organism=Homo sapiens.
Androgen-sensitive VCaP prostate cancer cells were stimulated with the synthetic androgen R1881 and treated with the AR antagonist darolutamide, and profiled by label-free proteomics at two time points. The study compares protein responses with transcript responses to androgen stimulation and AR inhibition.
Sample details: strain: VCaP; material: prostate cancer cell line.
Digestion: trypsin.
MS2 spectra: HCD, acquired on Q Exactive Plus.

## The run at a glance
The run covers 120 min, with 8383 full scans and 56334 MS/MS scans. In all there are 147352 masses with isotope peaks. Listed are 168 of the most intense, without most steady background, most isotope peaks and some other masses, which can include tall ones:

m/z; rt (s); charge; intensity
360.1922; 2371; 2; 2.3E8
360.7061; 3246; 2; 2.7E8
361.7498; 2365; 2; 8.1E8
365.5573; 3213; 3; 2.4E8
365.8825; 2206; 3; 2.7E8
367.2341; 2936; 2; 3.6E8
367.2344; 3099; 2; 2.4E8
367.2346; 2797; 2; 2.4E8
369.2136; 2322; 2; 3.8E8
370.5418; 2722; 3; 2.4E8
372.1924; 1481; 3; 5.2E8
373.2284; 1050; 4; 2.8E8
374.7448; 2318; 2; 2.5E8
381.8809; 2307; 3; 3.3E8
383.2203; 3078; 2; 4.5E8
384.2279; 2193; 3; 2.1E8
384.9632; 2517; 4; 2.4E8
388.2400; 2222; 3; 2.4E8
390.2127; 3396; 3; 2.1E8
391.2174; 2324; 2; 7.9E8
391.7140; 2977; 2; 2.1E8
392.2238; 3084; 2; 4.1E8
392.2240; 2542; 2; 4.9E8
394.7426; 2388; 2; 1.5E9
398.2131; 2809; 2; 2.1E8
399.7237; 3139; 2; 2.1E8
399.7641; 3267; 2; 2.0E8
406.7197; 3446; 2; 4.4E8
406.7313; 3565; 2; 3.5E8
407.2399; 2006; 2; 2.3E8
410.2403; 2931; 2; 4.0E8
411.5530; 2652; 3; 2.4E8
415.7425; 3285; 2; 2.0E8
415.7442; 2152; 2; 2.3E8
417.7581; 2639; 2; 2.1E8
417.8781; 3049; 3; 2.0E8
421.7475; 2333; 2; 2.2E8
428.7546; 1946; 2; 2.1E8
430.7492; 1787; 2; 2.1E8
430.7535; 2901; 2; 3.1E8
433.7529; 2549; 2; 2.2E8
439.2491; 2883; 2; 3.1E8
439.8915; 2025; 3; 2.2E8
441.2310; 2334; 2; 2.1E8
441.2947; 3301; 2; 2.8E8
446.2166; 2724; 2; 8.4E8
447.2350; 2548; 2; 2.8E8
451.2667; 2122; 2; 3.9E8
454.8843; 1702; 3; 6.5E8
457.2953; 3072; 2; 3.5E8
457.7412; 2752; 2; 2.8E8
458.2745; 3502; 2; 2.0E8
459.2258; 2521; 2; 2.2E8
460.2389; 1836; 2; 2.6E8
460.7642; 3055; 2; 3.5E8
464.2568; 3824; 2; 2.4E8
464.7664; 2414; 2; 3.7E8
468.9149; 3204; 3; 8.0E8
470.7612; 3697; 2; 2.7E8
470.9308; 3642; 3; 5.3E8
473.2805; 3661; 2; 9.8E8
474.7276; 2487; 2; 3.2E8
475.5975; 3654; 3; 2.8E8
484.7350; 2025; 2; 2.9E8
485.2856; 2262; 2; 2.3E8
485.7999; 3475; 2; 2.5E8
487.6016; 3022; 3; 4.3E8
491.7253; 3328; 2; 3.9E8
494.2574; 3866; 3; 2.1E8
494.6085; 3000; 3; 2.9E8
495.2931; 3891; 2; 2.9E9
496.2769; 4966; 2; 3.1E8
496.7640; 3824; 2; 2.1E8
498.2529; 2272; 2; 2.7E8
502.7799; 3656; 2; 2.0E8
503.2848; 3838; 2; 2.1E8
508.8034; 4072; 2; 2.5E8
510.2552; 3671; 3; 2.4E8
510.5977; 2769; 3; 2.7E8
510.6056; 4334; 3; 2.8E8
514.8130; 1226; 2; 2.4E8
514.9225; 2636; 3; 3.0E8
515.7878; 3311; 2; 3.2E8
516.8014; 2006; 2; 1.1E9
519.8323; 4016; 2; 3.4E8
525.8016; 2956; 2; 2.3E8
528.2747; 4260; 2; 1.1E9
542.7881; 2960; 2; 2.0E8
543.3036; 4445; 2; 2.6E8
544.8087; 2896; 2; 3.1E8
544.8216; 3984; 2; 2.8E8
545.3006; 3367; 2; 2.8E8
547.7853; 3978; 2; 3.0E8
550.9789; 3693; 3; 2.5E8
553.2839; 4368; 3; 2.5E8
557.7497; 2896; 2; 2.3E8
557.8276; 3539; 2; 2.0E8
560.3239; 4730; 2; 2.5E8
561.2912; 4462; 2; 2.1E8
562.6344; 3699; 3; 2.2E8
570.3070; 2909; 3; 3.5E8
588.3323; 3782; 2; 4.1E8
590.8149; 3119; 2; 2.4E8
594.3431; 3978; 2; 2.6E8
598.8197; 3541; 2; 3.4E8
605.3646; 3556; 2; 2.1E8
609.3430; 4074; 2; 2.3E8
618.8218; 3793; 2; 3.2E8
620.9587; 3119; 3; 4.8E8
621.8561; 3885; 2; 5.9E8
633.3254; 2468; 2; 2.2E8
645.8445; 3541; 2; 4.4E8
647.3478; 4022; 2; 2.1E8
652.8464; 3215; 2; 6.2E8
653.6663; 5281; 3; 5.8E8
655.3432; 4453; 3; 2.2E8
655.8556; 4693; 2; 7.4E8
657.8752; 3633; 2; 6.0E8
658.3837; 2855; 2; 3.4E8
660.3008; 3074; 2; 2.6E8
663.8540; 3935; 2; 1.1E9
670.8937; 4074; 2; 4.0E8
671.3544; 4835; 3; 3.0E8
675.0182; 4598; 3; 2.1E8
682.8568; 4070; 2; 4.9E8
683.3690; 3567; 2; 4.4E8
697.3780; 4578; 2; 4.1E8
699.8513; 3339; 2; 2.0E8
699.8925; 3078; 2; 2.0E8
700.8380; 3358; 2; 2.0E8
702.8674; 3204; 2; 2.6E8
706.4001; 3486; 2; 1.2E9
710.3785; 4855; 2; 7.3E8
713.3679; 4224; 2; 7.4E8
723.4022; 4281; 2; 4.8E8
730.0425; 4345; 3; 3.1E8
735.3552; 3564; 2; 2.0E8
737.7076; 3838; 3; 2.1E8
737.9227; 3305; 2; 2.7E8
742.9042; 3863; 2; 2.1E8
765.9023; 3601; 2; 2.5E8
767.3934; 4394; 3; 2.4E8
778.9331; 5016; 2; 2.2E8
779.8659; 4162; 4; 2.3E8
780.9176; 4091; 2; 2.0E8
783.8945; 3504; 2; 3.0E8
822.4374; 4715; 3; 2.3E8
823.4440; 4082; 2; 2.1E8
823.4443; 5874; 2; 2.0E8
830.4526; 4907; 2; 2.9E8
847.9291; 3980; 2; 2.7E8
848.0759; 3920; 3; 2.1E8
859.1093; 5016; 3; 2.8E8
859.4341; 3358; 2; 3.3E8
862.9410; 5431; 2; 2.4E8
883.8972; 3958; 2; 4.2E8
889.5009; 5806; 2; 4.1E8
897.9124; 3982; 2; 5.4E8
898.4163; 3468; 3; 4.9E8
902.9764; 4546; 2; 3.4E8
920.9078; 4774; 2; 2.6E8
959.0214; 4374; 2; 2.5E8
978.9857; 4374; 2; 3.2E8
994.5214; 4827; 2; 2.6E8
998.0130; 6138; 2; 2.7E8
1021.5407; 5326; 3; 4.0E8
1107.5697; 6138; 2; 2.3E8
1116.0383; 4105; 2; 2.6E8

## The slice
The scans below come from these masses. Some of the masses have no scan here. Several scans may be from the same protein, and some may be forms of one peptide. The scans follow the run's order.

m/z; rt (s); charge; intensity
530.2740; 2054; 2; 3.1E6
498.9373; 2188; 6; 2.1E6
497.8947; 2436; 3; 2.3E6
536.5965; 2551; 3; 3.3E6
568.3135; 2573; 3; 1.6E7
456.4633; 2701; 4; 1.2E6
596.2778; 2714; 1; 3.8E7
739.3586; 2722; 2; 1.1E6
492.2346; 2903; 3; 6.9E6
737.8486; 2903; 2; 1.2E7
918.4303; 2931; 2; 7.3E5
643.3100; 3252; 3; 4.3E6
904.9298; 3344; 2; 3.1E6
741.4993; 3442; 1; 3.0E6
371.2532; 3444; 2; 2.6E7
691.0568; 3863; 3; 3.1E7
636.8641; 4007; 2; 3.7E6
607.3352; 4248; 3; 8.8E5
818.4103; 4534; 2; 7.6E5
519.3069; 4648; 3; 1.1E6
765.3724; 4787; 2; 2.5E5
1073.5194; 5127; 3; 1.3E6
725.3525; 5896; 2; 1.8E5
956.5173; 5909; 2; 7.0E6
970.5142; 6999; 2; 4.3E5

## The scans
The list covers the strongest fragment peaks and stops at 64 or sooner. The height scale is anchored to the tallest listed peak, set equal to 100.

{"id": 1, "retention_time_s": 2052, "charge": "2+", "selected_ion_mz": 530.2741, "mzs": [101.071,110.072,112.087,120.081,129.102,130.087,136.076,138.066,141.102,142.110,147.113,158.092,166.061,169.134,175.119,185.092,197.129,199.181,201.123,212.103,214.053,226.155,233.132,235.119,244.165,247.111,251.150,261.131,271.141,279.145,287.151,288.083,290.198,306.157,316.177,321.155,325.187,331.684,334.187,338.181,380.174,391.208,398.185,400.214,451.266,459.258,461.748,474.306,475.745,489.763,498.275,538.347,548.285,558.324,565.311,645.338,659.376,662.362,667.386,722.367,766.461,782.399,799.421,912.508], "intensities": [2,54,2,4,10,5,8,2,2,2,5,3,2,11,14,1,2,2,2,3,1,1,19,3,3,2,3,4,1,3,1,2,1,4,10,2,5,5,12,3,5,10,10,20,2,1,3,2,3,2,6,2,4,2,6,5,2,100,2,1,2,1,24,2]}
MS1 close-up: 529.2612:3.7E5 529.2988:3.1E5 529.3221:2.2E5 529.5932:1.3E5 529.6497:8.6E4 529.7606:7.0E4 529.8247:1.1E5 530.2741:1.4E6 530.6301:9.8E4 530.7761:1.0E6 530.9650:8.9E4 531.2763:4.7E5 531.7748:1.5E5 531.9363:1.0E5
Peak annotations:
y1+ +R: 175.119
y2+ +Y: 338.181
y3+ +L: 451.266
y4+ +N: 565.311
y5+ +P: 662.362
y5++: 331.684
y6+ +H: 799.421
y6++: 400.214
y7+ +I: 912.508
b3+ +M(ox)IH: 398.185
b6+ +PNL: 722.367
y1-NH3+: 158.092
y2-NH3+: 321.155
y4-NH3+: 548.285
y5-NH3+: 645.338
y6-NH3+: 782.399
b2-CH4SO+: 197.129
b3-CH4SO+: 334.187
b3-H2O+: 380.174
a2+: 233.132
parent-CH4SO++: 498.275
internal-PN: 212.103
internal-HP: 235.119
internal-IH: 251.150
internal-PNL: 325.187
H immonium: 110.072
R-NH3 immonium: 112.087
Y immonium: 136.076
Assignment: M(ox)IHPNLYR, 0.99
Source protein: Protein transport protein Sec24B (SEC24B, O95487)

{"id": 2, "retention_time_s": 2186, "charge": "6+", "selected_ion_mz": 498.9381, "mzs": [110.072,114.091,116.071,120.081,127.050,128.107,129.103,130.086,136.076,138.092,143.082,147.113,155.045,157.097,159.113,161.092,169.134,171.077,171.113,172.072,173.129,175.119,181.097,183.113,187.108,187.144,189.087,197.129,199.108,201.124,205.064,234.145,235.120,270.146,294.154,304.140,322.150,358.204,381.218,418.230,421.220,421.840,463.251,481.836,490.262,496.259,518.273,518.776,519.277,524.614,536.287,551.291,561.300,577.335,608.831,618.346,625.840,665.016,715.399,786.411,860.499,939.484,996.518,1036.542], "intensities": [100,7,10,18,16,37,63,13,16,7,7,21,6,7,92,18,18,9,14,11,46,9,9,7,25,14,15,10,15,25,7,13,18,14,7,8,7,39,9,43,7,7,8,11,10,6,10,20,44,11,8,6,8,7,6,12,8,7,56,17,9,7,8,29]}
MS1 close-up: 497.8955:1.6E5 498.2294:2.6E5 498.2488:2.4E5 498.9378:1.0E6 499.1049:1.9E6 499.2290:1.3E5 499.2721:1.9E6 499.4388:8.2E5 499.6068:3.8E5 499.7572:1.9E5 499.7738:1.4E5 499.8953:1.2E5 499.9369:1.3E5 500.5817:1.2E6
Peak annotations:
y1+ +K: 147.113
y2+ +S: 234.145
y3++ +S: 161.092
y4+ +P: 418.230
y5+ +T: 519.277
y6+ +V: 618.346
y7+ +P: 715.399
y7++: 358.204
y9+ +SH: 939.484
y10+ +P: 1036.542
y10++: 518.776
y12++ +TL: 625.840
y13+++ +H: 463.251
y15++ +PS: 786.411
y15+++: 524.614
y19++: 996.518
b2+ +VT: 201.124
y1-H2O+: 129.103
y1-NH3+: 130.086
b2-H2O+: 183.113
b3-H2O+: 270.146
a2+: 173.129
internal-VG: 157.097
internal-SV-CO: 159.113
internal-VP-CO: 169.134
internal-TS-H2O: 171.077
internal-PT-CO: 171.113
internal-GN: 172.072
internal-PT-H2O: 181.097
internal-SV: 187.108
internal-TS: 189.087
internal-VP: 197.129
internal-PT: 199.108
internal-PH: 235.120
internal-PHS-H2O: 304.140
internal-PHS: 322.150
internal-PHSV: 421.220
internal-PHSVP: 518.273
H immonium: 110.072
Assignment: VTSVGNPTIKPHSVPSHTLPSHPVTPSSK, 0.99
Source protein: Rho guanine nucleotide exchange factor 7 (ARHGEF7, Q14155)

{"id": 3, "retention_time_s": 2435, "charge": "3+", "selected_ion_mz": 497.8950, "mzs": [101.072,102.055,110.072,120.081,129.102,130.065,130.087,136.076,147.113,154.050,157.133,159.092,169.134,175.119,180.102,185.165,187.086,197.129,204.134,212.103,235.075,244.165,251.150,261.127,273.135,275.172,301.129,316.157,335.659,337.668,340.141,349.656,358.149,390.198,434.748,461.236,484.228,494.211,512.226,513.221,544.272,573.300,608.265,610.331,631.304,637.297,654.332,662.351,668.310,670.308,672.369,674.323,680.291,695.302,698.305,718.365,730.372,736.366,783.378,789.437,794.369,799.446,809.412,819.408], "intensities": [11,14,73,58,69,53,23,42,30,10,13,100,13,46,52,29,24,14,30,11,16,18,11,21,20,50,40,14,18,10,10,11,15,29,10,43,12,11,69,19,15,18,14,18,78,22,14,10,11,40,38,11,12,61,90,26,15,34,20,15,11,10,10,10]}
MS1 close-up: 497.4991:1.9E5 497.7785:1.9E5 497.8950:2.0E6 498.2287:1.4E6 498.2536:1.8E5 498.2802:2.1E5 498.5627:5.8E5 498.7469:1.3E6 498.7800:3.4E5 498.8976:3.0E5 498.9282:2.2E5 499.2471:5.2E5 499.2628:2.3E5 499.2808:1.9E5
Peak annotations:
y1+ +K: 147.113
y2+ +G: 204.134
y3+ +A: 275.172
y4+ +N(deam): 390.198
y5+ +A: 461.236
y6+ +M(ox): 608.265
y7+ +S: 695.302
y8+ +V: 794.369
b2+ +HY: 301.129
b3+ +G: 358.149
b5+ +PG: 512.226
b6+ +W: 698.305
b6++: 349.656
y1-H2O+: 129.102
y1-NH3+: 130.087
y6-CH4SO+: 544.272
y7-CH4SO+: 631.304
y8-CH4SO+: 730.372
b3-H2O+: 340.141
b5-H2O+: 494.211
b6-H2O+: 680.291
a2+: 273.135
a5+: 484.228
a6+: 670.308
internal-GPG: 212.103
internal-SM(ox): 235.075
H immonium: 110.072
Y immonium: 136.076
W immonium: 159.092
Assignment: HYGPGWVSM(ox)AN(deam)AGK, 0.99
Source protein: Peptidyl-prolyl cis-trans isomerase B (PPIB, P23284)

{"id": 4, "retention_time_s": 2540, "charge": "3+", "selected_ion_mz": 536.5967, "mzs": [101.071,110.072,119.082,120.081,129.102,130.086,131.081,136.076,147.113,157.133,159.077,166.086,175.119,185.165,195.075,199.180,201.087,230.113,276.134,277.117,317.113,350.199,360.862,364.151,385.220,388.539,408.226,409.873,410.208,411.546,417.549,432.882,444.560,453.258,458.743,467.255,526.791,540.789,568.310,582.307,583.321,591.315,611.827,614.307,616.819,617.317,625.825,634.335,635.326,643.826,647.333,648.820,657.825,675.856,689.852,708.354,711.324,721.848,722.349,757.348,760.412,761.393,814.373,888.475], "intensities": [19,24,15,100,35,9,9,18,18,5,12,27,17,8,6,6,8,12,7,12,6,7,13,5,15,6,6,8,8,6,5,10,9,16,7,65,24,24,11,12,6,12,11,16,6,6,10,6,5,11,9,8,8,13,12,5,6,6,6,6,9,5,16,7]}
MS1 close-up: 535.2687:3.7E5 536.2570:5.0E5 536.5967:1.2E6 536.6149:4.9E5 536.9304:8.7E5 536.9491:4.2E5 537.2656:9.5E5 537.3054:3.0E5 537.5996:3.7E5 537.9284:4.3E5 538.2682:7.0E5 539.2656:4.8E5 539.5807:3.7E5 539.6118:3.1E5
Peak annotations:
y1+ +F: 166.086
b3+ +RLD: 385.220
b6++ +SAR: 350.199
b8++ +PH: 467.255
b9++ +F: 540.789
b10++ +M(ox): 614.307
b11++ +S: 657.825
b12++ +Q: 721.848
y2-H2O+: 276.134
y2-NH3+: 277.117
y3-NH3+: 364.151
b8-NH3++: 458.743
b11-H2O++: 648.820
Q immonium: 101.071
H immonium: 110.072
F immonium: 120.081
b12++ isotope: 722.349
Assignment: RLDSARPHFM(ox)SQF, 0.99
Source protein: Methionine aminopeptidase 1 (METAP1, P53582)

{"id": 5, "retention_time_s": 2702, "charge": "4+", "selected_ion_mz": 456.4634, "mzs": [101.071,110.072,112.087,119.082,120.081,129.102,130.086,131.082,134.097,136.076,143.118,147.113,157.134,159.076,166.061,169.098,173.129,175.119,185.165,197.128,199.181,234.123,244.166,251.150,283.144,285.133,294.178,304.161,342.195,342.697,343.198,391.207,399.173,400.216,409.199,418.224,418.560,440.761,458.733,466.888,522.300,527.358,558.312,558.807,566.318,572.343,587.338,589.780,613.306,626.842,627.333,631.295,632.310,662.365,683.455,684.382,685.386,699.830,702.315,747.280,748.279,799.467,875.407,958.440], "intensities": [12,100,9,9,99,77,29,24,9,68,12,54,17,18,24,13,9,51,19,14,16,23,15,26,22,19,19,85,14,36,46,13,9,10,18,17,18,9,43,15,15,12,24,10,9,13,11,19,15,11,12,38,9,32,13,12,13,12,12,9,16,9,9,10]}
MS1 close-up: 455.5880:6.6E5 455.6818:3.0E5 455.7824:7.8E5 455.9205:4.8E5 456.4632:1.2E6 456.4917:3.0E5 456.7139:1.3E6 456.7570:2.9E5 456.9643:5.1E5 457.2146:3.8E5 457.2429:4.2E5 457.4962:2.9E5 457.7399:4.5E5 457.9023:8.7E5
Peak annotations:
y1+ +R: 175.119
y2+ +E: 304.161
y7++: 409.199
y8++ +V: 458.733
y10++ +FD: 589.780
Q immonium: 101.071
H immonium: 110.072
R-NH3 immonium: 112.087
F immonium: 120.081
Assignment: VNFHM(ox)FDVGGQRDER, 0.90
Source protein: Guanine nucleotide-binding protein G(s) subunit alpha isoforms short (GNAS, P63092) (or a close relative)

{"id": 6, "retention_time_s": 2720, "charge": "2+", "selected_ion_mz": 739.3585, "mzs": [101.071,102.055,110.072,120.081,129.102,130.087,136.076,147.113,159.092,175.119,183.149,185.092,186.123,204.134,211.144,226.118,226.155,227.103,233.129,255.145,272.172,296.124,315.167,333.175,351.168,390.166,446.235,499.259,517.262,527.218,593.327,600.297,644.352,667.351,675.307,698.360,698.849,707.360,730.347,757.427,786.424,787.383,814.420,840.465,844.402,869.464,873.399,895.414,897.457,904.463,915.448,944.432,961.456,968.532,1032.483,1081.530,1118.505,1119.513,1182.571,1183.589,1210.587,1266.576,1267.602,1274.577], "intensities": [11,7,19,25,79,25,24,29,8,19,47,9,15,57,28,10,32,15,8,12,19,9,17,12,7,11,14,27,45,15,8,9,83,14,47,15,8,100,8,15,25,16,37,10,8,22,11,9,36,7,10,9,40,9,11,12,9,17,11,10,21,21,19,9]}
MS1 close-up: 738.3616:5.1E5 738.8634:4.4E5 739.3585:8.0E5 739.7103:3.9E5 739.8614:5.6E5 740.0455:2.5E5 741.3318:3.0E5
Peak annotations:
y1+ +K: 147.113
y2+ +G: 204.134
y3+ +E: 333.175
y5+ +PS: 517.262
b4+: 499.259
b6+ +PA: 667.351
b7+ +F: 814.420
b8+ +M(ox): 961.456
b11+ +PSE: 1274.577
y1-H2O+: 129.102
y1-NH3+: 130.087
y2-H2O+: 186.123
y6-CH4SO+: 600.297
b8-CH4SO+: 897.457
b8-NH3+: 944.432
b11-CH4SO+: 1210.587
b12-CH4SO+: 1267.602
a3+: 315.167
a7+: 786.424
parent-CH4SO++: 707.360
parent-H2O++: 730.347
E immonium: 102.055
F immonium: 120.081
Assignment: (fo)-LSNRPAFM(ox)PSEGK, 0.55 or (fo)-ISNRPAFM(ox)PSEGK, 0.30
The I/L forms fit the peaks equally well.
Source protein: Alpha-actinin-4 (ACTN4, O43707) (or a close relative)

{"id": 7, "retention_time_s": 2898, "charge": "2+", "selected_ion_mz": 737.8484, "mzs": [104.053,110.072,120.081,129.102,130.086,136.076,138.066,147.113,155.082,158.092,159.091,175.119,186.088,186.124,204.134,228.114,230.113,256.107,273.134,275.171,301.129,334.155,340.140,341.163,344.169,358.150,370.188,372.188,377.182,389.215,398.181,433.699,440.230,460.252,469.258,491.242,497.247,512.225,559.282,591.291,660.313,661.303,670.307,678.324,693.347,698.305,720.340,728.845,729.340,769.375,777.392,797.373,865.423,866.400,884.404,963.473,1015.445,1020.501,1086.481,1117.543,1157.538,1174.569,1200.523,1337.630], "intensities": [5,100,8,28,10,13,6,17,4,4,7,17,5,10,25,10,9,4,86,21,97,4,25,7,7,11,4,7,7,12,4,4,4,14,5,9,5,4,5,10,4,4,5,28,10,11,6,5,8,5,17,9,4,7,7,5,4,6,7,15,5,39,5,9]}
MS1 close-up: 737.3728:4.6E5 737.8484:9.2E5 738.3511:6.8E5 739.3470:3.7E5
Compared with scan 3, this peptide measures about 16.98 Da lighter. Recurring here: scan 3's b2+, b3+, b5+, b6+, y1+, y2+ and y3+. Moved by the same mass: that scan's y6+ to 591.291, y7+ to 678.324, y8+ to 777.392.
Peak annotations:
y1+ +K: 147.113
y2+ +G: 204.134
y3+ +A: 275.171
y4+ +N: 389.215
y5+ +A: 460.252
y6+ +M: 591.291
y7+ +S: 678.324
y8+ +V: 777.392
y9+ +W: 963.473
y10+ +G: 1020.501
y11+ +P: 1117.543
y11++: 559.282
y12+ +G: 1174.569
y13+ +Y: 1337.630
b2+ +HY: 301.129
b3+ +G: 358.150
b5+ +PG: 512.225
b6+ +W: 698.305
b7+ +V: 797.373
b8+ +S: 884.404
b9+ +M: 1015.445
b10+ +A: 1086.481
b11+ +N: 1200.523
y1-H2O+: 129.102
y1-NH3+: 130.086
y2-H2O+: 186.124
y4-NH3+: 372.188
y7-H2O+: 660.313
y7-NH3+: 661.303
y12-NH3+: 1157.538
b3-H2O+: 340.140
b8-H2O+: 866.400
b8-H2O++: 433.699
a2+: 273.134
a6+: 670.307
a7+: 769.375
parent-H2O++: 728.845
parent-NH3++: 729.340
internal-GP: 155.082
internal-AN-CO: 158.092
internal-AN: 186.088
internal-PGW: 341.163
internal-GPGW: 398.181
internal-PGWV: 440.230
M immonium: 104.053
H immonium: 110.072
Y immonium: 136.076
W immonium: 159.091
Assignment: HYGPGWVSMANAGK, 0.99
Source protein: Peptidyl-prolyl cis-trans isomerase B (PPIB, P23284)

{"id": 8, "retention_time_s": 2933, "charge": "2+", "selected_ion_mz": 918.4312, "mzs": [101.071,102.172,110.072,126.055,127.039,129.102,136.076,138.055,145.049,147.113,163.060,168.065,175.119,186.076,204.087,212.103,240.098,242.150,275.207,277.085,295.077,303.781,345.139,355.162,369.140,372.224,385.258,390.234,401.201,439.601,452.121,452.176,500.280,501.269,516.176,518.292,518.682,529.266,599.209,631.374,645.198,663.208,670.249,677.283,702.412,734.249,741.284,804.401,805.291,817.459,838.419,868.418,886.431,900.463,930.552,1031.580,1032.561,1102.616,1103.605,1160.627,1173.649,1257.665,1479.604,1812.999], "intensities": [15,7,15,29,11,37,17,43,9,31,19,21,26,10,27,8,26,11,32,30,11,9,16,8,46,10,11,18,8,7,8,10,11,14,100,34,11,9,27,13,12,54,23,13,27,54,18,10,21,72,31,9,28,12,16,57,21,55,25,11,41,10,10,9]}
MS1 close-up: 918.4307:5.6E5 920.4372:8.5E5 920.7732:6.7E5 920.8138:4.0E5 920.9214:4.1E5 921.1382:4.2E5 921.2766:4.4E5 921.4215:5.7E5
Peak annotations:
y1+ +K: 147.113
y2+ +K: 275.207
y3+ +D: 390.234
y4+ +Q: 518.292
y5+ +I: 631.374
y6+ +A: 702.412
y9+ +LTD: 1031.580
y10+ +A: 1102.616
y11+ +A: 1173.649
b2+ +(pyro)-QQ: 240.098
b3+ +E: 369.140
b4+ +M(ox): 516.176
b5+ +M(ox): 663.208
b6+ +A: 734.249
b7+ +A: 805.291
y1-H2O+: 129.102
y3-H2O+: 372.224
y4-H2O+: 500.280
y4-NH3+: 501.269
b4-CH4SO+: 452.176
b5-CH4SO+: 599.209
b5-H2O+: 645.198
b6-CH4SO+: 670.249
b7-CH4SO+: 741.284
a2+: 212.103
parent-CH4SO++: 886.431
internal-IQ: 242.150
internal-EM(ox): 277.085
internal-M(ox)M(ox): 295.077
internal-ALTD: 401.201
Q immonium: 101.071
Assignment: (pyro)-QQEM(ox)M(ox)AALTDAIQDKK, 0.99
Source protein: Stalled ribosome sensor GCN1 (GCN1, Q92616)

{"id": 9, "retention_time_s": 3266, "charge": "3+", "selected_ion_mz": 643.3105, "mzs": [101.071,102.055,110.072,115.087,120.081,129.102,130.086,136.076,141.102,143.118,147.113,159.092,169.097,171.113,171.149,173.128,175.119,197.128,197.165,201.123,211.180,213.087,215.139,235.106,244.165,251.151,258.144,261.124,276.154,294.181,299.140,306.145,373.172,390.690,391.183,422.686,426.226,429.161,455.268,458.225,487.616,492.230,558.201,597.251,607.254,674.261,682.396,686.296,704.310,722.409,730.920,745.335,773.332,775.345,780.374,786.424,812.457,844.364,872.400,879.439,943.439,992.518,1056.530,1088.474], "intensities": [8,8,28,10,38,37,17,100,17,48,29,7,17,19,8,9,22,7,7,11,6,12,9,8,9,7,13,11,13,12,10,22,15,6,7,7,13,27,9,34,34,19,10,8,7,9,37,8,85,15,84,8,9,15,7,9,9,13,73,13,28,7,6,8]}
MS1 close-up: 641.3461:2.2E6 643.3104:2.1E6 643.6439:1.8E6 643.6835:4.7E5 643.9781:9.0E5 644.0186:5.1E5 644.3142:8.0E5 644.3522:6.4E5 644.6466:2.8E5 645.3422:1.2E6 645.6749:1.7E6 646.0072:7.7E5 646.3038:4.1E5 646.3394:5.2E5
Peak annotations:
y1+ +K: 147.113
y2+ +E: 276.154
y3+ +D: 391.183
y4+ +T: 492.230
y5+ +D: 607.254
y6+ +P: 704.310
y7+ +A: 775.345
y8+ +P: 872.400
b2+ +GL: 171.113
b7+: 844.364
b7++: 422.686
b8+ +V: 943.439
b9+ +L: 1056.530
y1-H2O+: 129.102
y1-NH3+: 130.086
y2-H2O+: 258.144
y3-H2O+: 373.172
y6-H2O+: 686.296
b7-CH4SO+: 780.374
b8-CH4SO+: 879.439
b9-CH4SO+: 992.518
a2+: 143.118
internal-PDTD: 429.161
internal-PDTDE: 558.201
internal-PAPDTD: 597.251
E immonium: 102.055
H immonium: 110.072
Assignment: GLM(ox)ELHM(ox)VLPAPDTDEK, 0.99
Source protein: Stalled ribosome sensor GCN1 (GCN1, Q92616)

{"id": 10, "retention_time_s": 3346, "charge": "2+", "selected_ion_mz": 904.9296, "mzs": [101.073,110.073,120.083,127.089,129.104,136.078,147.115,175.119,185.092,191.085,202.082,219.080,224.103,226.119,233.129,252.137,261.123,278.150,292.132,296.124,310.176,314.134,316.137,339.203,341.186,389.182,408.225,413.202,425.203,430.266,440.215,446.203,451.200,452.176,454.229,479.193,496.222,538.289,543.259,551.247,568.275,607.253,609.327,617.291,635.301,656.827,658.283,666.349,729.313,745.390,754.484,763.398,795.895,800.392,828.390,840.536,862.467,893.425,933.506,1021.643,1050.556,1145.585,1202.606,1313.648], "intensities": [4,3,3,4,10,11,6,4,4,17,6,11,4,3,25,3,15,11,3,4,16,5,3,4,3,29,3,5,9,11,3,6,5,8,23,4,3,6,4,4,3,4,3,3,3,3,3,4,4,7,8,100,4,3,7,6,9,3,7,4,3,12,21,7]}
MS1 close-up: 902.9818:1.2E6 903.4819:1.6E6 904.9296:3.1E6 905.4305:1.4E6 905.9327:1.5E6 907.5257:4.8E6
Peak annotations:
y1+ +K: 147.115
y2+ +Y: 310.176
y3+ +D: 425.203
y4+ +L: 538.289
y5+ +A: 609.327
y6+ +G: 666.349
y7+ +P: 763.398
y8+ +V: 862.467
y9+ +A: 933.506
y11+ +PD: 1145.585
y12+ +G: 1202.606
y15++ +PYQ: 795.895
b2+ +M(ox)A: 219.080
b3+ +P: 316.137
b4+ +Y: 479.193
b5+ +Q: 607.253
y7-H2O+: 745.390
y13-NH3+: 1313.648
y13-H2O++: 656.827
b5-CH4SO+: 543.259
a2+: 191.085
a4+: 451.200
internal-PGA: 226.119
internal-PY-CO: 233.129
internal-PY: 261.123
internal-YQ: 292.132
internal-PGAL: 339.203
internal-PYQ: 389.182
internal-PYQG: 446.203
internal-PGALD: 454.229
internal-PGALDY: 617.291
internal-PYQGPD: 658.283
Y immonium: 136.078
Assignment: M(ox)APYQGPDAVPGALDYK, 0.99
Source protein: Alpha-actinin-4 (ACTN4, O43707)

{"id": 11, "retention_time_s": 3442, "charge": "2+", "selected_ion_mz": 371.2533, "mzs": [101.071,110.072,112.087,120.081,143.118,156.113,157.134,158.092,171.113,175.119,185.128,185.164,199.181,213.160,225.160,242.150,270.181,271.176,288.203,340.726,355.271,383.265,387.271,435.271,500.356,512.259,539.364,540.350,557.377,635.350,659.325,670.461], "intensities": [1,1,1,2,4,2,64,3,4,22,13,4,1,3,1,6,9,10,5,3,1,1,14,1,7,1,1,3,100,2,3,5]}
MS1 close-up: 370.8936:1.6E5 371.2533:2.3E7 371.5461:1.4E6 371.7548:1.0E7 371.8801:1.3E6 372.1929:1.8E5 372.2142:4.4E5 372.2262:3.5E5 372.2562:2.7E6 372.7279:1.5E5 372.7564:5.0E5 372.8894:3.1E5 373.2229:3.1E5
Peak annotations:
y1+ +R: 175.119
y2+ +I: 288.203
y3+ +V: 387.271
y4+ +L: 500.356
y5+ +G: 557.377
y6+ +L: 670.461
b2+ +AL: 185.128
b3+ +G: 242.150
y1-NH3+: 158.092
y2-NH3+: 271.176
y5-NH3+: 540.350
a2+: 157.134
internal-LG-CO: 143.118
internal-LG: 171.113
internal-LV-CO: 185.164
internal-LV: 213.160
internal-GLV: 270.181
internal-LGLV: 383.265
R-NH3 immonium: 112.087
Assignment: ALGLVIR, 0.99
Source protein: Stalled ribosome sensor GCN1 (GCN1, Q92616)

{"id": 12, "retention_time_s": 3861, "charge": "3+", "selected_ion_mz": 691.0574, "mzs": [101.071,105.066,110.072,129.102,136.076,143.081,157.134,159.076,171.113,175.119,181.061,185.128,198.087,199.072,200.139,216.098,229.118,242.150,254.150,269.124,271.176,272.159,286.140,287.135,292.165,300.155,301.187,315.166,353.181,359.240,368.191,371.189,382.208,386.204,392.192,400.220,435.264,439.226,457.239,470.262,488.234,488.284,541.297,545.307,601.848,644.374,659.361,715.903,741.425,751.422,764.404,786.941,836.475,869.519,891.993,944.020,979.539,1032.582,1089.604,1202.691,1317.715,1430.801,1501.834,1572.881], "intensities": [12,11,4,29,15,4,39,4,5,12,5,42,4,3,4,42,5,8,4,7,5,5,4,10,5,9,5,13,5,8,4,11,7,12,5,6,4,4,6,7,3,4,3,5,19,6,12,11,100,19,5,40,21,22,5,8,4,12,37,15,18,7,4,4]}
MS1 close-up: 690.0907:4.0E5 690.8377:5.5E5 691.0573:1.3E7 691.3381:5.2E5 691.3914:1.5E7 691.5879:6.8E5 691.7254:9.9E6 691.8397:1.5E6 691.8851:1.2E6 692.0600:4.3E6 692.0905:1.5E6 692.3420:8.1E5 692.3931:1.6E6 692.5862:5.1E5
Peak annotations:
y1+ +R: 175.119
y3+ +AI: 359.240
y4+ +E: 488.284
y6+ +GV: 644.374
y7+ +P: 741.425
y8+ +K: 869.519
y8++: 435.264
y9+ +Y: 1032.582
y10+ +G: 1089.604
y10++: 545.307
y11+ +L: 1202.691
y11++: 601.848
y12+ +D: 1317.715
y12++: 659.361
y13+ +L: 1430.801
y13++: 715.903
y14+ +A: 1501.834
y14++: 751.422
y15+ +A: 1572.881
y15++: 786.941
y16++ +V: 836.475
y18++ +SQ: 944.020
y19++ +A: 979.539
b2+ +IA: 185.128
b3+ +S: 272.159
b4+ +Q: 400.220
y2-NH3+: 271.176
y17-NH3++: 891.993
b3-H2O+: 254.150
b4-H2O+: 382.208
a2+: 157.134
internal-AA: 143.081
internal-AS: 159.076
internal-VA: 171.113
internal-SQ-H2O: 198.087
internal-SQ: 216.098
internal-LD: 229.118
internal-VAA: 242.150
internal-ASQ-H2O: 269.124
internal-DLG: 286.140
internal-ASQ: 287.135
internal-YK: 292.165
internal-ALD: 300.155
internal-SQV: 315.166
internal-ASQV: 386.204
Q immonium: 101.071
Y immonium: 136.076
Assignment: IASQVAALDLGYKPGVEAIR, 0.99
Source protein: NADH-ubiquinone oxidoreductase 75 kDa subunit, mitochondrial (NDUFS1, P28331)

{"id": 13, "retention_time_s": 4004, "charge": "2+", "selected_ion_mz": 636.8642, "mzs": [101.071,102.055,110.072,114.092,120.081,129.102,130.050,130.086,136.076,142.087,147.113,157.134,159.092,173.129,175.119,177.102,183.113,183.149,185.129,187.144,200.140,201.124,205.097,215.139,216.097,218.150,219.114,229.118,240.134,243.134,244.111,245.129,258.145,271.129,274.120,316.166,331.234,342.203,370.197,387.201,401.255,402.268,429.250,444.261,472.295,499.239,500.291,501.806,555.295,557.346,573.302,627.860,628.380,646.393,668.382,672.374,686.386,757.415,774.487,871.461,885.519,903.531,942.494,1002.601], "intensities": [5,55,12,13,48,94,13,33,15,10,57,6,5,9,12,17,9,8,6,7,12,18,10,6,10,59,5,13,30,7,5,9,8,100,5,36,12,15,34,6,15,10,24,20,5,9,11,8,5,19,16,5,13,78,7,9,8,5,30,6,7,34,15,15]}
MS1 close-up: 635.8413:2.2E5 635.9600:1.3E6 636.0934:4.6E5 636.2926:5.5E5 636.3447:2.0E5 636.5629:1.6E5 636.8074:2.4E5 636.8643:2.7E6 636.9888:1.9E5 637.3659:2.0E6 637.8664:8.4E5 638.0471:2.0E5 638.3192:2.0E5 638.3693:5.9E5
Peak annotations:
y1+ +K: 147.113
y2+ +A: 218.150
y3+ +I: 331.234
y4+ +A: 402.268
y6+ +PF: 646.393
y7+ +K: 774.487
y8+ +E: 903.531
y9+ +V: 1002.601
y9++: 501.806
b1+ +(fo)-I: 142.087
b2+ +E: 271.129
b3+ +V: 370.197
b4+ +E: 499.239
b7+ +KPF: 871.461
b8+ +A: 942.494
y1-H2O+: 129.102
y1-NH3+: 130.086
y2-H2O+: 200.140
y2-NH3+: 201.124
y8-H2O+: 885.519
b10-NH3++: 555.295
a1+: 114.092
a2+: 243.134
a3+: 342.203
parent-H2O++: 627.860
internal-AI-CO: 157.134
internal-AI: 185.129
internal-FA: 219.114
internal-EV: 229.118
internal-EK-H2O: 240.134
internal-PF: 245.129
internal-EK: 258.145
internal-PFA: 316.166
internal-PFAI: 429.250
internal-KPFA: 444.261
internal-PFAIA: 500.291
E immonium: 102.055
F immonium: 120.081
Assignment: (fo)-IEVEKPFAIAK, 0.90
Source protein: Peptidyl-prolyl cis-trans isomerase B (PPIB, P23284)

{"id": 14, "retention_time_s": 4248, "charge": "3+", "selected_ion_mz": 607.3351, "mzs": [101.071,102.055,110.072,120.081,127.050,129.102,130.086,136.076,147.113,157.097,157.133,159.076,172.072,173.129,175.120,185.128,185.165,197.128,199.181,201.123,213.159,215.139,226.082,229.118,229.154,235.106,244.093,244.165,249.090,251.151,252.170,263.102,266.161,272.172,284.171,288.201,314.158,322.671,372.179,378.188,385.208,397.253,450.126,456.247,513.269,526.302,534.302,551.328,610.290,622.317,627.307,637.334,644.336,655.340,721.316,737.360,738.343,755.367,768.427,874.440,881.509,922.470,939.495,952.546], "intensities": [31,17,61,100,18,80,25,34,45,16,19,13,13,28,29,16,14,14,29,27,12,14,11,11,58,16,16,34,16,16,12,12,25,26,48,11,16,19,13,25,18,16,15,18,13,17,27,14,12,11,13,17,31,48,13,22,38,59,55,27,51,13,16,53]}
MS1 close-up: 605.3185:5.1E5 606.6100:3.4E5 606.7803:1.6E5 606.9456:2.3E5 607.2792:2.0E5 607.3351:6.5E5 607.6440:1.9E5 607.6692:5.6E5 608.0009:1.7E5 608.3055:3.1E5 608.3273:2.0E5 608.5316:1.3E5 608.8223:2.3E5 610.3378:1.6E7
Peak annotations:
y1+ +K: 147.113
y2+ +H: 284.171
y3+ +L: 397.253
y4+ +E: 526.302
y5+ +E: 655.340
y6+ +I: 768.427
y7+ +L: 881.509
y8+ +A: 952.546
b1+ +(fo)-K: 157.097
b3+ +LD: 385.208
b4+ +A: 456.247
b5+ +G: 513.269
b6+ +N: 627.307
b6++: 314.158
b7+ +Q: 755.367
b7++: 378.188
b9+ +LA: 939.495
y1-NH3+: 130.086
y2-H2O+: 266.161
y5-H2O+: 637.334
b2-H2O+: 252.170
b7-H2O+: 737.360
b7-NH3+: 738.343
b9-NH3+: 922.470
a1+: 129.102
internal-LA-CO: 157.133
internal-GN: 172.072
internal-LA: 185.128
internal-LD-CO: 201.123
internal-LD: 229.118
internal-DAG: 244.093
internal-LH: 251.151
internal-IEE: 372.179
Q immonium: 101.071
E immonium: 102.055
H immonium: 110.072
Assignment: (fo)-KLDAGNQLALIEELHK, 0.90
Source protein: Stalled ribosome sensor GCN1 (GCN1, Q92616)

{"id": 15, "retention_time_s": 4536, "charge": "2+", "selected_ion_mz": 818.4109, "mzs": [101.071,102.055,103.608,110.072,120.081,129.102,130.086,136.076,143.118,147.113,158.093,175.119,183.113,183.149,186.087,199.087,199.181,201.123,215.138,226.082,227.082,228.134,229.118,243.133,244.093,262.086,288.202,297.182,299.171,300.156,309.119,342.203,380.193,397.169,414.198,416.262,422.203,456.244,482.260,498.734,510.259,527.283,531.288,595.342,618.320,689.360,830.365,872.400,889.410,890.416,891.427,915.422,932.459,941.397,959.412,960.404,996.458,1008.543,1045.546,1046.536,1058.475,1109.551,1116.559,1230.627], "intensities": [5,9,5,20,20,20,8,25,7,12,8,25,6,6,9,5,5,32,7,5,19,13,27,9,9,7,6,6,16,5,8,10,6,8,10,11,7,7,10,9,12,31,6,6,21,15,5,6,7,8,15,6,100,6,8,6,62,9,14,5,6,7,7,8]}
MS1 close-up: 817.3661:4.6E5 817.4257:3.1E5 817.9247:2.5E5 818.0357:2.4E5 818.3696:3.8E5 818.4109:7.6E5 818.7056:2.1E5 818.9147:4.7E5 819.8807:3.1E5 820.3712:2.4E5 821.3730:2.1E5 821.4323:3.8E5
Peak annotations:
y1+ +R: 175.119
y8+: 996.458
y8++: 498.734
y9+ +L: 1109.551
b2+ +DL: 229.118
b3+ +L: 342.203
b4+ +N: 456.244
b5+ +A: 527.283
y1-NH3+: 158.093
y8-CH4SO+: 932.459
y9-CH4SO+: 1045.546
y11-CH4SO+: 1230.627
b5-NH3+: 510.259
a2+: 201.123
internal-LNA: 299.171
F immonium: 120.081
Assignment: DLLNALPNM(ox)FTNTR, 0.90
Source protein: Protein transport protein Sec24B (SEC24B, O95487)

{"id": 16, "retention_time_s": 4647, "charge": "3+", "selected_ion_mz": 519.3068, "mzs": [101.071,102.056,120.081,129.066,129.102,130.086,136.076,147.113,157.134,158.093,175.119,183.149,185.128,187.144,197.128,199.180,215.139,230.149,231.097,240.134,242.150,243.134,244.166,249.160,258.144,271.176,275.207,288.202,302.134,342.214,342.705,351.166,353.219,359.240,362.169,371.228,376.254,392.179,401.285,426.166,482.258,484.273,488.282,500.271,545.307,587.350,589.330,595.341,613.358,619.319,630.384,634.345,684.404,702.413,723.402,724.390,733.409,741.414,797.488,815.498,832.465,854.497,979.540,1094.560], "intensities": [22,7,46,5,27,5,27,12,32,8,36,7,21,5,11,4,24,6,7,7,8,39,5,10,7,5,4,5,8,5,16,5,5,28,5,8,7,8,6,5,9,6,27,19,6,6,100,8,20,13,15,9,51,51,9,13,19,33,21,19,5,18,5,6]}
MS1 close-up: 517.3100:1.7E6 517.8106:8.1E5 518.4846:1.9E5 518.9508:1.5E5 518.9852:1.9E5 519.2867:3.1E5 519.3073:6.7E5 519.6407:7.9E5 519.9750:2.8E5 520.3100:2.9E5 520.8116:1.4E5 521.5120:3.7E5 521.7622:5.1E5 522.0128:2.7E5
Peak annotations:
y1+ +R: 175.119
y2+ +I: 288.202
y3+ +A: 359.240
y4+ +E: 488.282
y5+ +T: 589.330
y6+ +L: 702.413
y7+ +I: 815.498
b2+ +KE: 258.144
b3+ +L: 371.228
b4+ +E: 500.271
b5+ +L: 613.358
b6+ +Q: 741.414
b7+ +I: 854.497
y1-NH3+: 158.093
y2-NH3+: 271.176
y3-NH3+: 342.214
y6-H2O+: 684.404
y6-H2O++: 342.705
y7-H2O+: 797.488
b2-H2O+: 240.134
b3-H2O+: 353.219
b4-H2O+: 482.258
b5-H2O+: 595.341
b6-H2O+: 723.402
b6-NH3+: 724.390
a2+: 230.149
internal-AI-CO: 157.134
internal-AI: 185.128
internal-LT-CO: 187.144
internal-LT-H2O: 197.128
internal-LT: 215.139
internal-TE: 231.097
internal-LQ: 242.150
internal-EL: 243.134
internal-TEA: 302.134
internal-LELQ: 484.273
Q immonium: 101.071
E immonium: 102.056
Assignment: KELELQILTEAIR, 0.99
Source protein: Rho guanine nucleotide exchange factor 7 (ARHGEF7, Q14155)

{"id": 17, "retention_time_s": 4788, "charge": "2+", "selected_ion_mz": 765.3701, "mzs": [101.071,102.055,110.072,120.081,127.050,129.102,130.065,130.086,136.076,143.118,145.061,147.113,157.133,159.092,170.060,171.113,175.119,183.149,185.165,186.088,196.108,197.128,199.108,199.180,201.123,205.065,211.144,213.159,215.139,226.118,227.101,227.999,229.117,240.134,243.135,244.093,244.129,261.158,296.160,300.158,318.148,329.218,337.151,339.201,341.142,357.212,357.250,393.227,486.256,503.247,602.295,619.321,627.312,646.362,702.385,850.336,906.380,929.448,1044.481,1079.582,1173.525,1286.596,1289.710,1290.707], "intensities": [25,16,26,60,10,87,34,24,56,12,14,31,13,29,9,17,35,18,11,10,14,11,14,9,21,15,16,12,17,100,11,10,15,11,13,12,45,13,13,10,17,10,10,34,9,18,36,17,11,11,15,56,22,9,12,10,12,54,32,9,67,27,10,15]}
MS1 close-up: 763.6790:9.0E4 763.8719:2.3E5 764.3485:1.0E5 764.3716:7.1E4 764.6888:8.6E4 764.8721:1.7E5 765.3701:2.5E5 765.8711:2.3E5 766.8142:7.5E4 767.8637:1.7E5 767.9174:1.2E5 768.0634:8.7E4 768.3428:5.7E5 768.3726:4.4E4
Peak annotations:
y1+ +R: 175.119
y3+ +FA: 393.227
y5+ +PE: 619.321
y7+ +YF: 929.448
y8+ +D: 1044.481
y9+ +E: 1173.525
y10+ +I: 1286.596
b2+ +(fo)-SK: 244.129
b3+ +I: 357.212
b4+ +E: 486.256
y5-NH3+: 602.295
b2-H2O+: 226.118
b2-NH3+: 227.101
b3-H2O+: 339.201
a3+: 329.218
internal-IE-CO: 215.139
internal-IE: 243.135
E immonium: 102.055
F immonium: 120.081
Y immonium: 136.076
Assignment: (fo)-SKIEDYFPEFAR, 0.75 or S(fo)KIEDYFPEFAR, 0.10
The site of the modification is ambiguous.
Source protein: Guanine nucleotide-binding protein G(s) subunit alpha isoforms short (GNAS, P63092)

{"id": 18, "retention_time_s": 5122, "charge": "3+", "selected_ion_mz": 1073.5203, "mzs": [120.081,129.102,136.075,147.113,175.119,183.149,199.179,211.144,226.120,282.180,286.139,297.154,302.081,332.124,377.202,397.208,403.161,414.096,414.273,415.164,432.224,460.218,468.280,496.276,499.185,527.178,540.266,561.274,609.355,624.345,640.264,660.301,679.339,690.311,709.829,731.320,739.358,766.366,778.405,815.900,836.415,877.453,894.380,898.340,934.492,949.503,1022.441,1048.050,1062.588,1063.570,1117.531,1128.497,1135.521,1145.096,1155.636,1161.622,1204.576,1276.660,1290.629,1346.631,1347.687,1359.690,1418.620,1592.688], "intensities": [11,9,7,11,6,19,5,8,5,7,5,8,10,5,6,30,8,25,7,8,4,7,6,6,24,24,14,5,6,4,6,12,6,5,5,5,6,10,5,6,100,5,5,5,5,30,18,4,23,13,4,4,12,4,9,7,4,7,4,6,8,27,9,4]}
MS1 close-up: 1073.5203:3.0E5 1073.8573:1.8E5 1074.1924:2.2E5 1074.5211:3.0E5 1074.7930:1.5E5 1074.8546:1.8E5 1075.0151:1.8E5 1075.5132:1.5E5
Peak annotations:
y1+ +K: 147.113
y3+ +TE: 377.202
y4+ +Y: 540.266
y7+ +GAA: 739.358
y8+ +P: 836.415
y9+ +L: 949.503
y10+ +I: 1062.588
y12+ +DV: 1276.660
b3+ +DC(triox)F: 414.096
b4+ +I: 527.178
b5+ +I: 640.264
b21++: 1135.521
y1-H2O+: 129.102
y5-H2O++: 297.154
a4+: 499.185
internal-PI-CO: 183.149
internal-PI: 211.144
internal-GAP: 226.120
internal-API: 282.180
internal-ADV: 286.139
internal-PIAD: 397.208
internal-PGAAY: 460.218
internal-PIADV: 496.276
F immonium: 120.081
Y immonium: 136.075
Assignment: DC(triox)FIIYQGHHGDVGAPIADVILPGAAYTEK, 0.40
Source protein: NADH-ubiquinone oxidoreductase 75 kDa subunit, mitochondrial (NDUFS1, P28331), if the peptide is right

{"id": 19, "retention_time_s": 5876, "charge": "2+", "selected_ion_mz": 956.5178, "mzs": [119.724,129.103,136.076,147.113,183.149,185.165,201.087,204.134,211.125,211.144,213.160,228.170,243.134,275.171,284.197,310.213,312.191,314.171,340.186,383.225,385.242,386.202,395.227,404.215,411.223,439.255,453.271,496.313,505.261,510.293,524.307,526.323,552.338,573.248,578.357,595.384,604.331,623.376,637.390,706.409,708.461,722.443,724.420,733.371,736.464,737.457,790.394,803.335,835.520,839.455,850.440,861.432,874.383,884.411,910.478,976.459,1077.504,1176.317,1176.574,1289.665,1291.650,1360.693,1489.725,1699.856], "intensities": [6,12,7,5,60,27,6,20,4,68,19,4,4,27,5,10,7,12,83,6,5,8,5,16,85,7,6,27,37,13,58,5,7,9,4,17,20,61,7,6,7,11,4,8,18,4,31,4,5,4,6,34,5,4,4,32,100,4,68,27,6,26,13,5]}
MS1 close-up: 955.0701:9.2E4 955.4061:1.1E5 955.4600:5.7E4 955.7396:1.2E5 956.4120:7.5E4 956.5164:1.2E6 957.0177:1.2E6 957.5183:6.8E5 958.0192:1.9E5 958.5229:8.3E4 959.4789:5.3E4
Peak annotations:
y1+ +K: 147.113
y2+ +G: 204.134
y3+ +A: 275.171
y4+ +E: 404.215
y5+ +T: 505.261
y6+ +V: 604.331
y7+ +E: 733.371
y8+ +G: 790.394
y9+ +A: 861.432
y10+ +D: 976.459
y11+ +T: 1077.504
y12+ +V: 1176.574
y13+ +L: 1289.665
y14+ +A: 1360.693
y15+ +E: 1489.725
y17++ +PL: 850.440
b2+ +VL: 213.160
b3+ +P: 310.213
b5+ +LE: 552.338
b6+ +A: 623.376
b7+ +L: 736.464
b8+ +V: 835.520
y1-H2O+: 129.103
y4-H2O+: 386.202
a2+: 185.165
a6+: 595.384
a7+: 708.461
internal-LP-CO: 183.149
internal-EA: 201.087
internal-LP: 211.144
internal-LE: 243.134
internal-ALV: 284.197
internal-LEA: 314.171
internal-PLE: 340.186
internal-ALVT: 385.242
internal-PLEA: 411.223
internal-LPLE: 453.271
internal-PLEAL: 524.307
Assignment: VLPLEALVTDAGEVTEAGK, 0.99
Source protein: Stalled ribosome sensor GCN1 (GCN1, Q92616)

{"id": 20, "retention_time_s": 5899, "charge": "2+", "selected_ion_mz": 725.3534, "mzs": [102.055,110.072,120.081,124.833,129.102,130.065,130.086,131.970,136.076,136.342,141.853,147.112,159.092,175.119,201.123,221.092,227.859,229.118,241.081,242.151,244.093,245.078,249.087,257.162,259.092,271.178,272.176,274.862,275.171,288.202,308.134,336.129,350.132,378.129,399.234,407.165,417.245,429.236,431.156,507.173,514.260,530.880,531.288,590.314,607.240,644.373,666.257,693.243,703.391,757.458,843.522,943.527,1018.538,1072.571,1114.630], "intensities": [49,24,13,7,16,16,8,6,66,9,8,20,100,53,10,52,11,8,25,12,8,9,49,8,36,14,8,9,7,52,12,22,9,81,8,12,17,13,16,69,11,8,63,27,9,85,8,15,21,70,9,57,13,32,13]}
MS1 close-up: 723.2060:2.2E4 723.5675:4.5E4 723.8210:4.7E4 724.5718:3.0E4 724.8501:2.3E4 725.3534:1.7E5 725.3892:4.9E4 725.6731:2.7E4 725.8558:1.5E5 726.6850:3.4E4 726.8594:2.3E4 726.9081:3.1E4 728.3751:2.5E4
Peak annotations:
y1+ +R: 175.119
y2+ +I: 288.202
y3+ +E: 417.245
y4+ +N: 531.288
y5+ +L: 644.373
y6+ +L: 757.458
y7+ +W: 943.527
y8+ +E: 1072.571
b2+ +(fo)-GY: 249.087
b3+ +E: 378.129
b4+ +E: 507.173
b5+ +W: 693.243
y2-NH3+: 271.178
y3-H2O+: 399.234
y4-NH3+: 514.260
a2+: 221.092
a3+: 350.132
internal-EE-H2O: 241.081
internal-NE: 244.093
internal-EE: 259.092
E immonium: 102.055
Y immonium: 136.076
W immonium: 159.092
Assignment: (fo)-GYEEWLLNEIR, 0.90
Source protein: Alpha-actinin-4 (ACTN4, O43707) (or a close relative)

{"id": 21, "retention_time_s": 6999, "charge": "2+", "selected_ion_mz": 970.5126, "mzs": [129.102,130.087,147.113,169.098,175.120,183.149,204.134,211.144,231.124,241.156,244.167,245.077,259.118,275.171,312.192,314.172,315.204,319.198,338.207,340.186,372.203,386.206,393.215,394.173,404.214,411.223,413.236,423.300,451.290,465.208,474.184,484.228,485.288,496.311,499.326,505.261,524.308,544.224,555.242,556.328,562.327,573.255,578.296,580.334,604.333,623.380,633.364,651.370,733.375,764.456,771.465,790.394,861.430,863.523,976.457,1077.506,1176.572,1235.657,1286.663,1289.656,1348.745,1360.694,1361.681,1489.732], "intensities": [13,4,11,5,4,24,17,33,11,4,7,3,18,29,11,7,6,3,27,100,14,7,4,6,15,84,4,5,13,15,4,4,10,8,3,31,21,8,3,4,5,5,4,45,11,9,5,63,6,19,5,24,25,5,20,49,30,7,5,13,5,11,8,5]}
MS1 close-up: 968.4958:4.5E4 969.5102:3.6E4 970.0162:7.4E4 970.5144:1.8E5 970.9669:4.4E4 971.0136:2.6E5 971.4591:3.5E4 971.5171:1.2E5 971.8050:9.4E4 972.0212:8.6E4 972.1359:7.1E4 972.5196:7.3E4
Against scan 19, the neutral mass is about 27.99 Da heavier. Shared peaks include that scan's y8+, y9+, y10+, y11+, y12+, y13+, y14+ and y15+. Shifted by that mass: scan 19's b2+ to 241.156, b3+ to 338.207, b5+ to 580.334, b6+ to 651.370, b7+ to 764.456.
Peak annotations:
y1+ +K: 147.113
y2+ +G: 204.134
y3+ +A: 275.171
y4+ +E: 404.214
y5+ +T: 505.261
y6+ +V: 604.333
y7+ +E: 733.375
y8+ +G: 790.394
y9+ +A: 861.430
y10+ +D: 976.457
y11+ +T: 1077.506
y12+ +V: 1176.572
y13+ +L: 1289.656
y14+ +A: 1360.694
y15+ +E: 1489.732
b2+ +(fo)-VL: 241.156
b3+ +P: 338.207
b4+ +L: 451.290
b5+ +E: 580.334
b6+ +A: 651.370
b7+ +L: 764.456
b8+ +V: 863.523
y1-H2O+: 129.102
y1-NH3+: 130.087
y4-H2O+: 386.206
b5-H2O+: 562.327
b6-H2O+: 633.364
a4+: 423.300
a6+: 623.380
internal-LP-CO: 183.149
internal-LP: 211.144
internal-LEA: 314.172
internal-PLE: 340.186
internal-PLEA: 411.223
internal-EALV: 413.236
internal-PLEAL: 524.308
Assignment: (fo)-VLPLEALVTDAGEVTEAGK, 0.90
Source protein: Stalled ribosome sensor GCN1 (GCN1, Q92616)

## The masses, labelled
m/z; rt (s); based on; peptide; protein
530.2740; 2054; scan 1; M(ox)IHPNLYR; SEC24B
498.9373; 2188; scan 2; VTSVGNPTIKPHSVPSHTLPSHPVTPSSK; ARHGEF7
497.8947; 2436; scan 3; HYGPGWVSM(ox)AN(deam)AGK; PPIB
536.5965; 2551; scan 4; RLDSARPHFM(ox)SQF; METAP1
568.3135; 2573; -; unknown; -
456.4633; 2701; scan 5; VNFHM(ox)FDVGGQRDER; GNAS (or a close relative)
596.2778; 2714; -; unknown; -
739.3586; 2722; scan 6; (fo)-LSNRPAFM(ox)PSEGK (I or L uncertain); ACTN4 (or a close relative)
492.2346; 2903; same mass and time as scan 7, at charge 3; HYGPGWVSMANAGK; PPIB
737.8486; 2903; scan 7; HYGPGWVSMANAGK; PPIB
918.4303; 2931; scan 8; (pyro)-QQEM(ox)M(ox)AALTDAIQDKK; GCN1
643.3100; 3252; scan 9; GLM(ox)ELHM(ox)VLPAPDTDEK; GCN1
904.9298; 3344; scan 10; M(ox)APYQGPDAVPGALDYK; ACTN4
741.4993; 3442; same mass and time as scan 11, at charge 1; ALGLVIR; GCN1
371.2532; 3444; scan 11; ALGLVIR; GCN1
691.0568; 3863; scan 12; IASQVAALDLGYKPGVEAIR; NDUFS1
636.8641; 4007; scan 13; (fo)-IEVEKPFAIAK; PPIB
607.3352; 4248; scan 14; (fo)-KLDAGNQLALIEELHK; GCN1
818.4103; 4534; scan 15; DLLNALPNM(ox)FTNTR; SEC24B
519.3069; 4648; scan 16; KELELQILTEAIR; ARHGEF7
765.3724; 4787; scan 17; (fo)-SKIEDYFPEFAR (site uncertain); GNAS
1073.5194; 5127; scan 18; DC(triox)FIIYQGHHGDVGAPIADVILPGAAYTEK (only a guess); NDUFS1, if the peptide is right
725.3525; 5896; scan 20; (fo)-GYEEWLLNEIR; ACTN4 (or a close relative)
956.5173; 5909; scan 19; VLPLEALVTDAGEVTEAGK; GCN1
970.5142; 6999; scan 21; (fo)-VLPLEALVTDAGEVTEAGK; GCN1

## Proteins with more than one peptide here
- Scans 1 and 15: 2 peptides of Protein transport protein Sec24B (SEC24B, O95487). These scans cover residues 771-784 and 1116-1123 of its 1268 residues.
- Scans 2 and 16: 2 peptides of Rho guanine nucleotide exchange factor 7 (ARHGEF7, Q14155). These scans cover residues 455-467 and 579-607 of its 803 residues.
- Scans 3, 7 and 13: 2 peptides of Peptidyl-prolyl cis-trans isomerase B (PPIB, P23284). These scans cover residues 132-145 and 205-215 of its 216 residues.
- Scans 5 and 17: 2 peptides of Guanine nucleotide-binding protein G(s) subunit alpha isoforms short (GNAS, P63092). These scans cover residues 217-231 and 306-317 of its 394 residues. 1 of the peptides could also come from a close relative.
- Scans 6, 10 and 20: 3 peptides of Alpha-actinin-4 (ACTN4, O43707). These scans cover residues 366-378, 396-406 and 883-899 of its 911 residues. 2 of the peptides could also come from a close relative.
- Scans 8, 9, 11, 14, 19 and 21: 5 peptides of Stalled ribosome sensor GCN1 (GCN1, Q92616). These scans cover residues 617-635, 1105-1121, 1415-1430, 2222-2237 and 2286-2292 of its 2671 residues.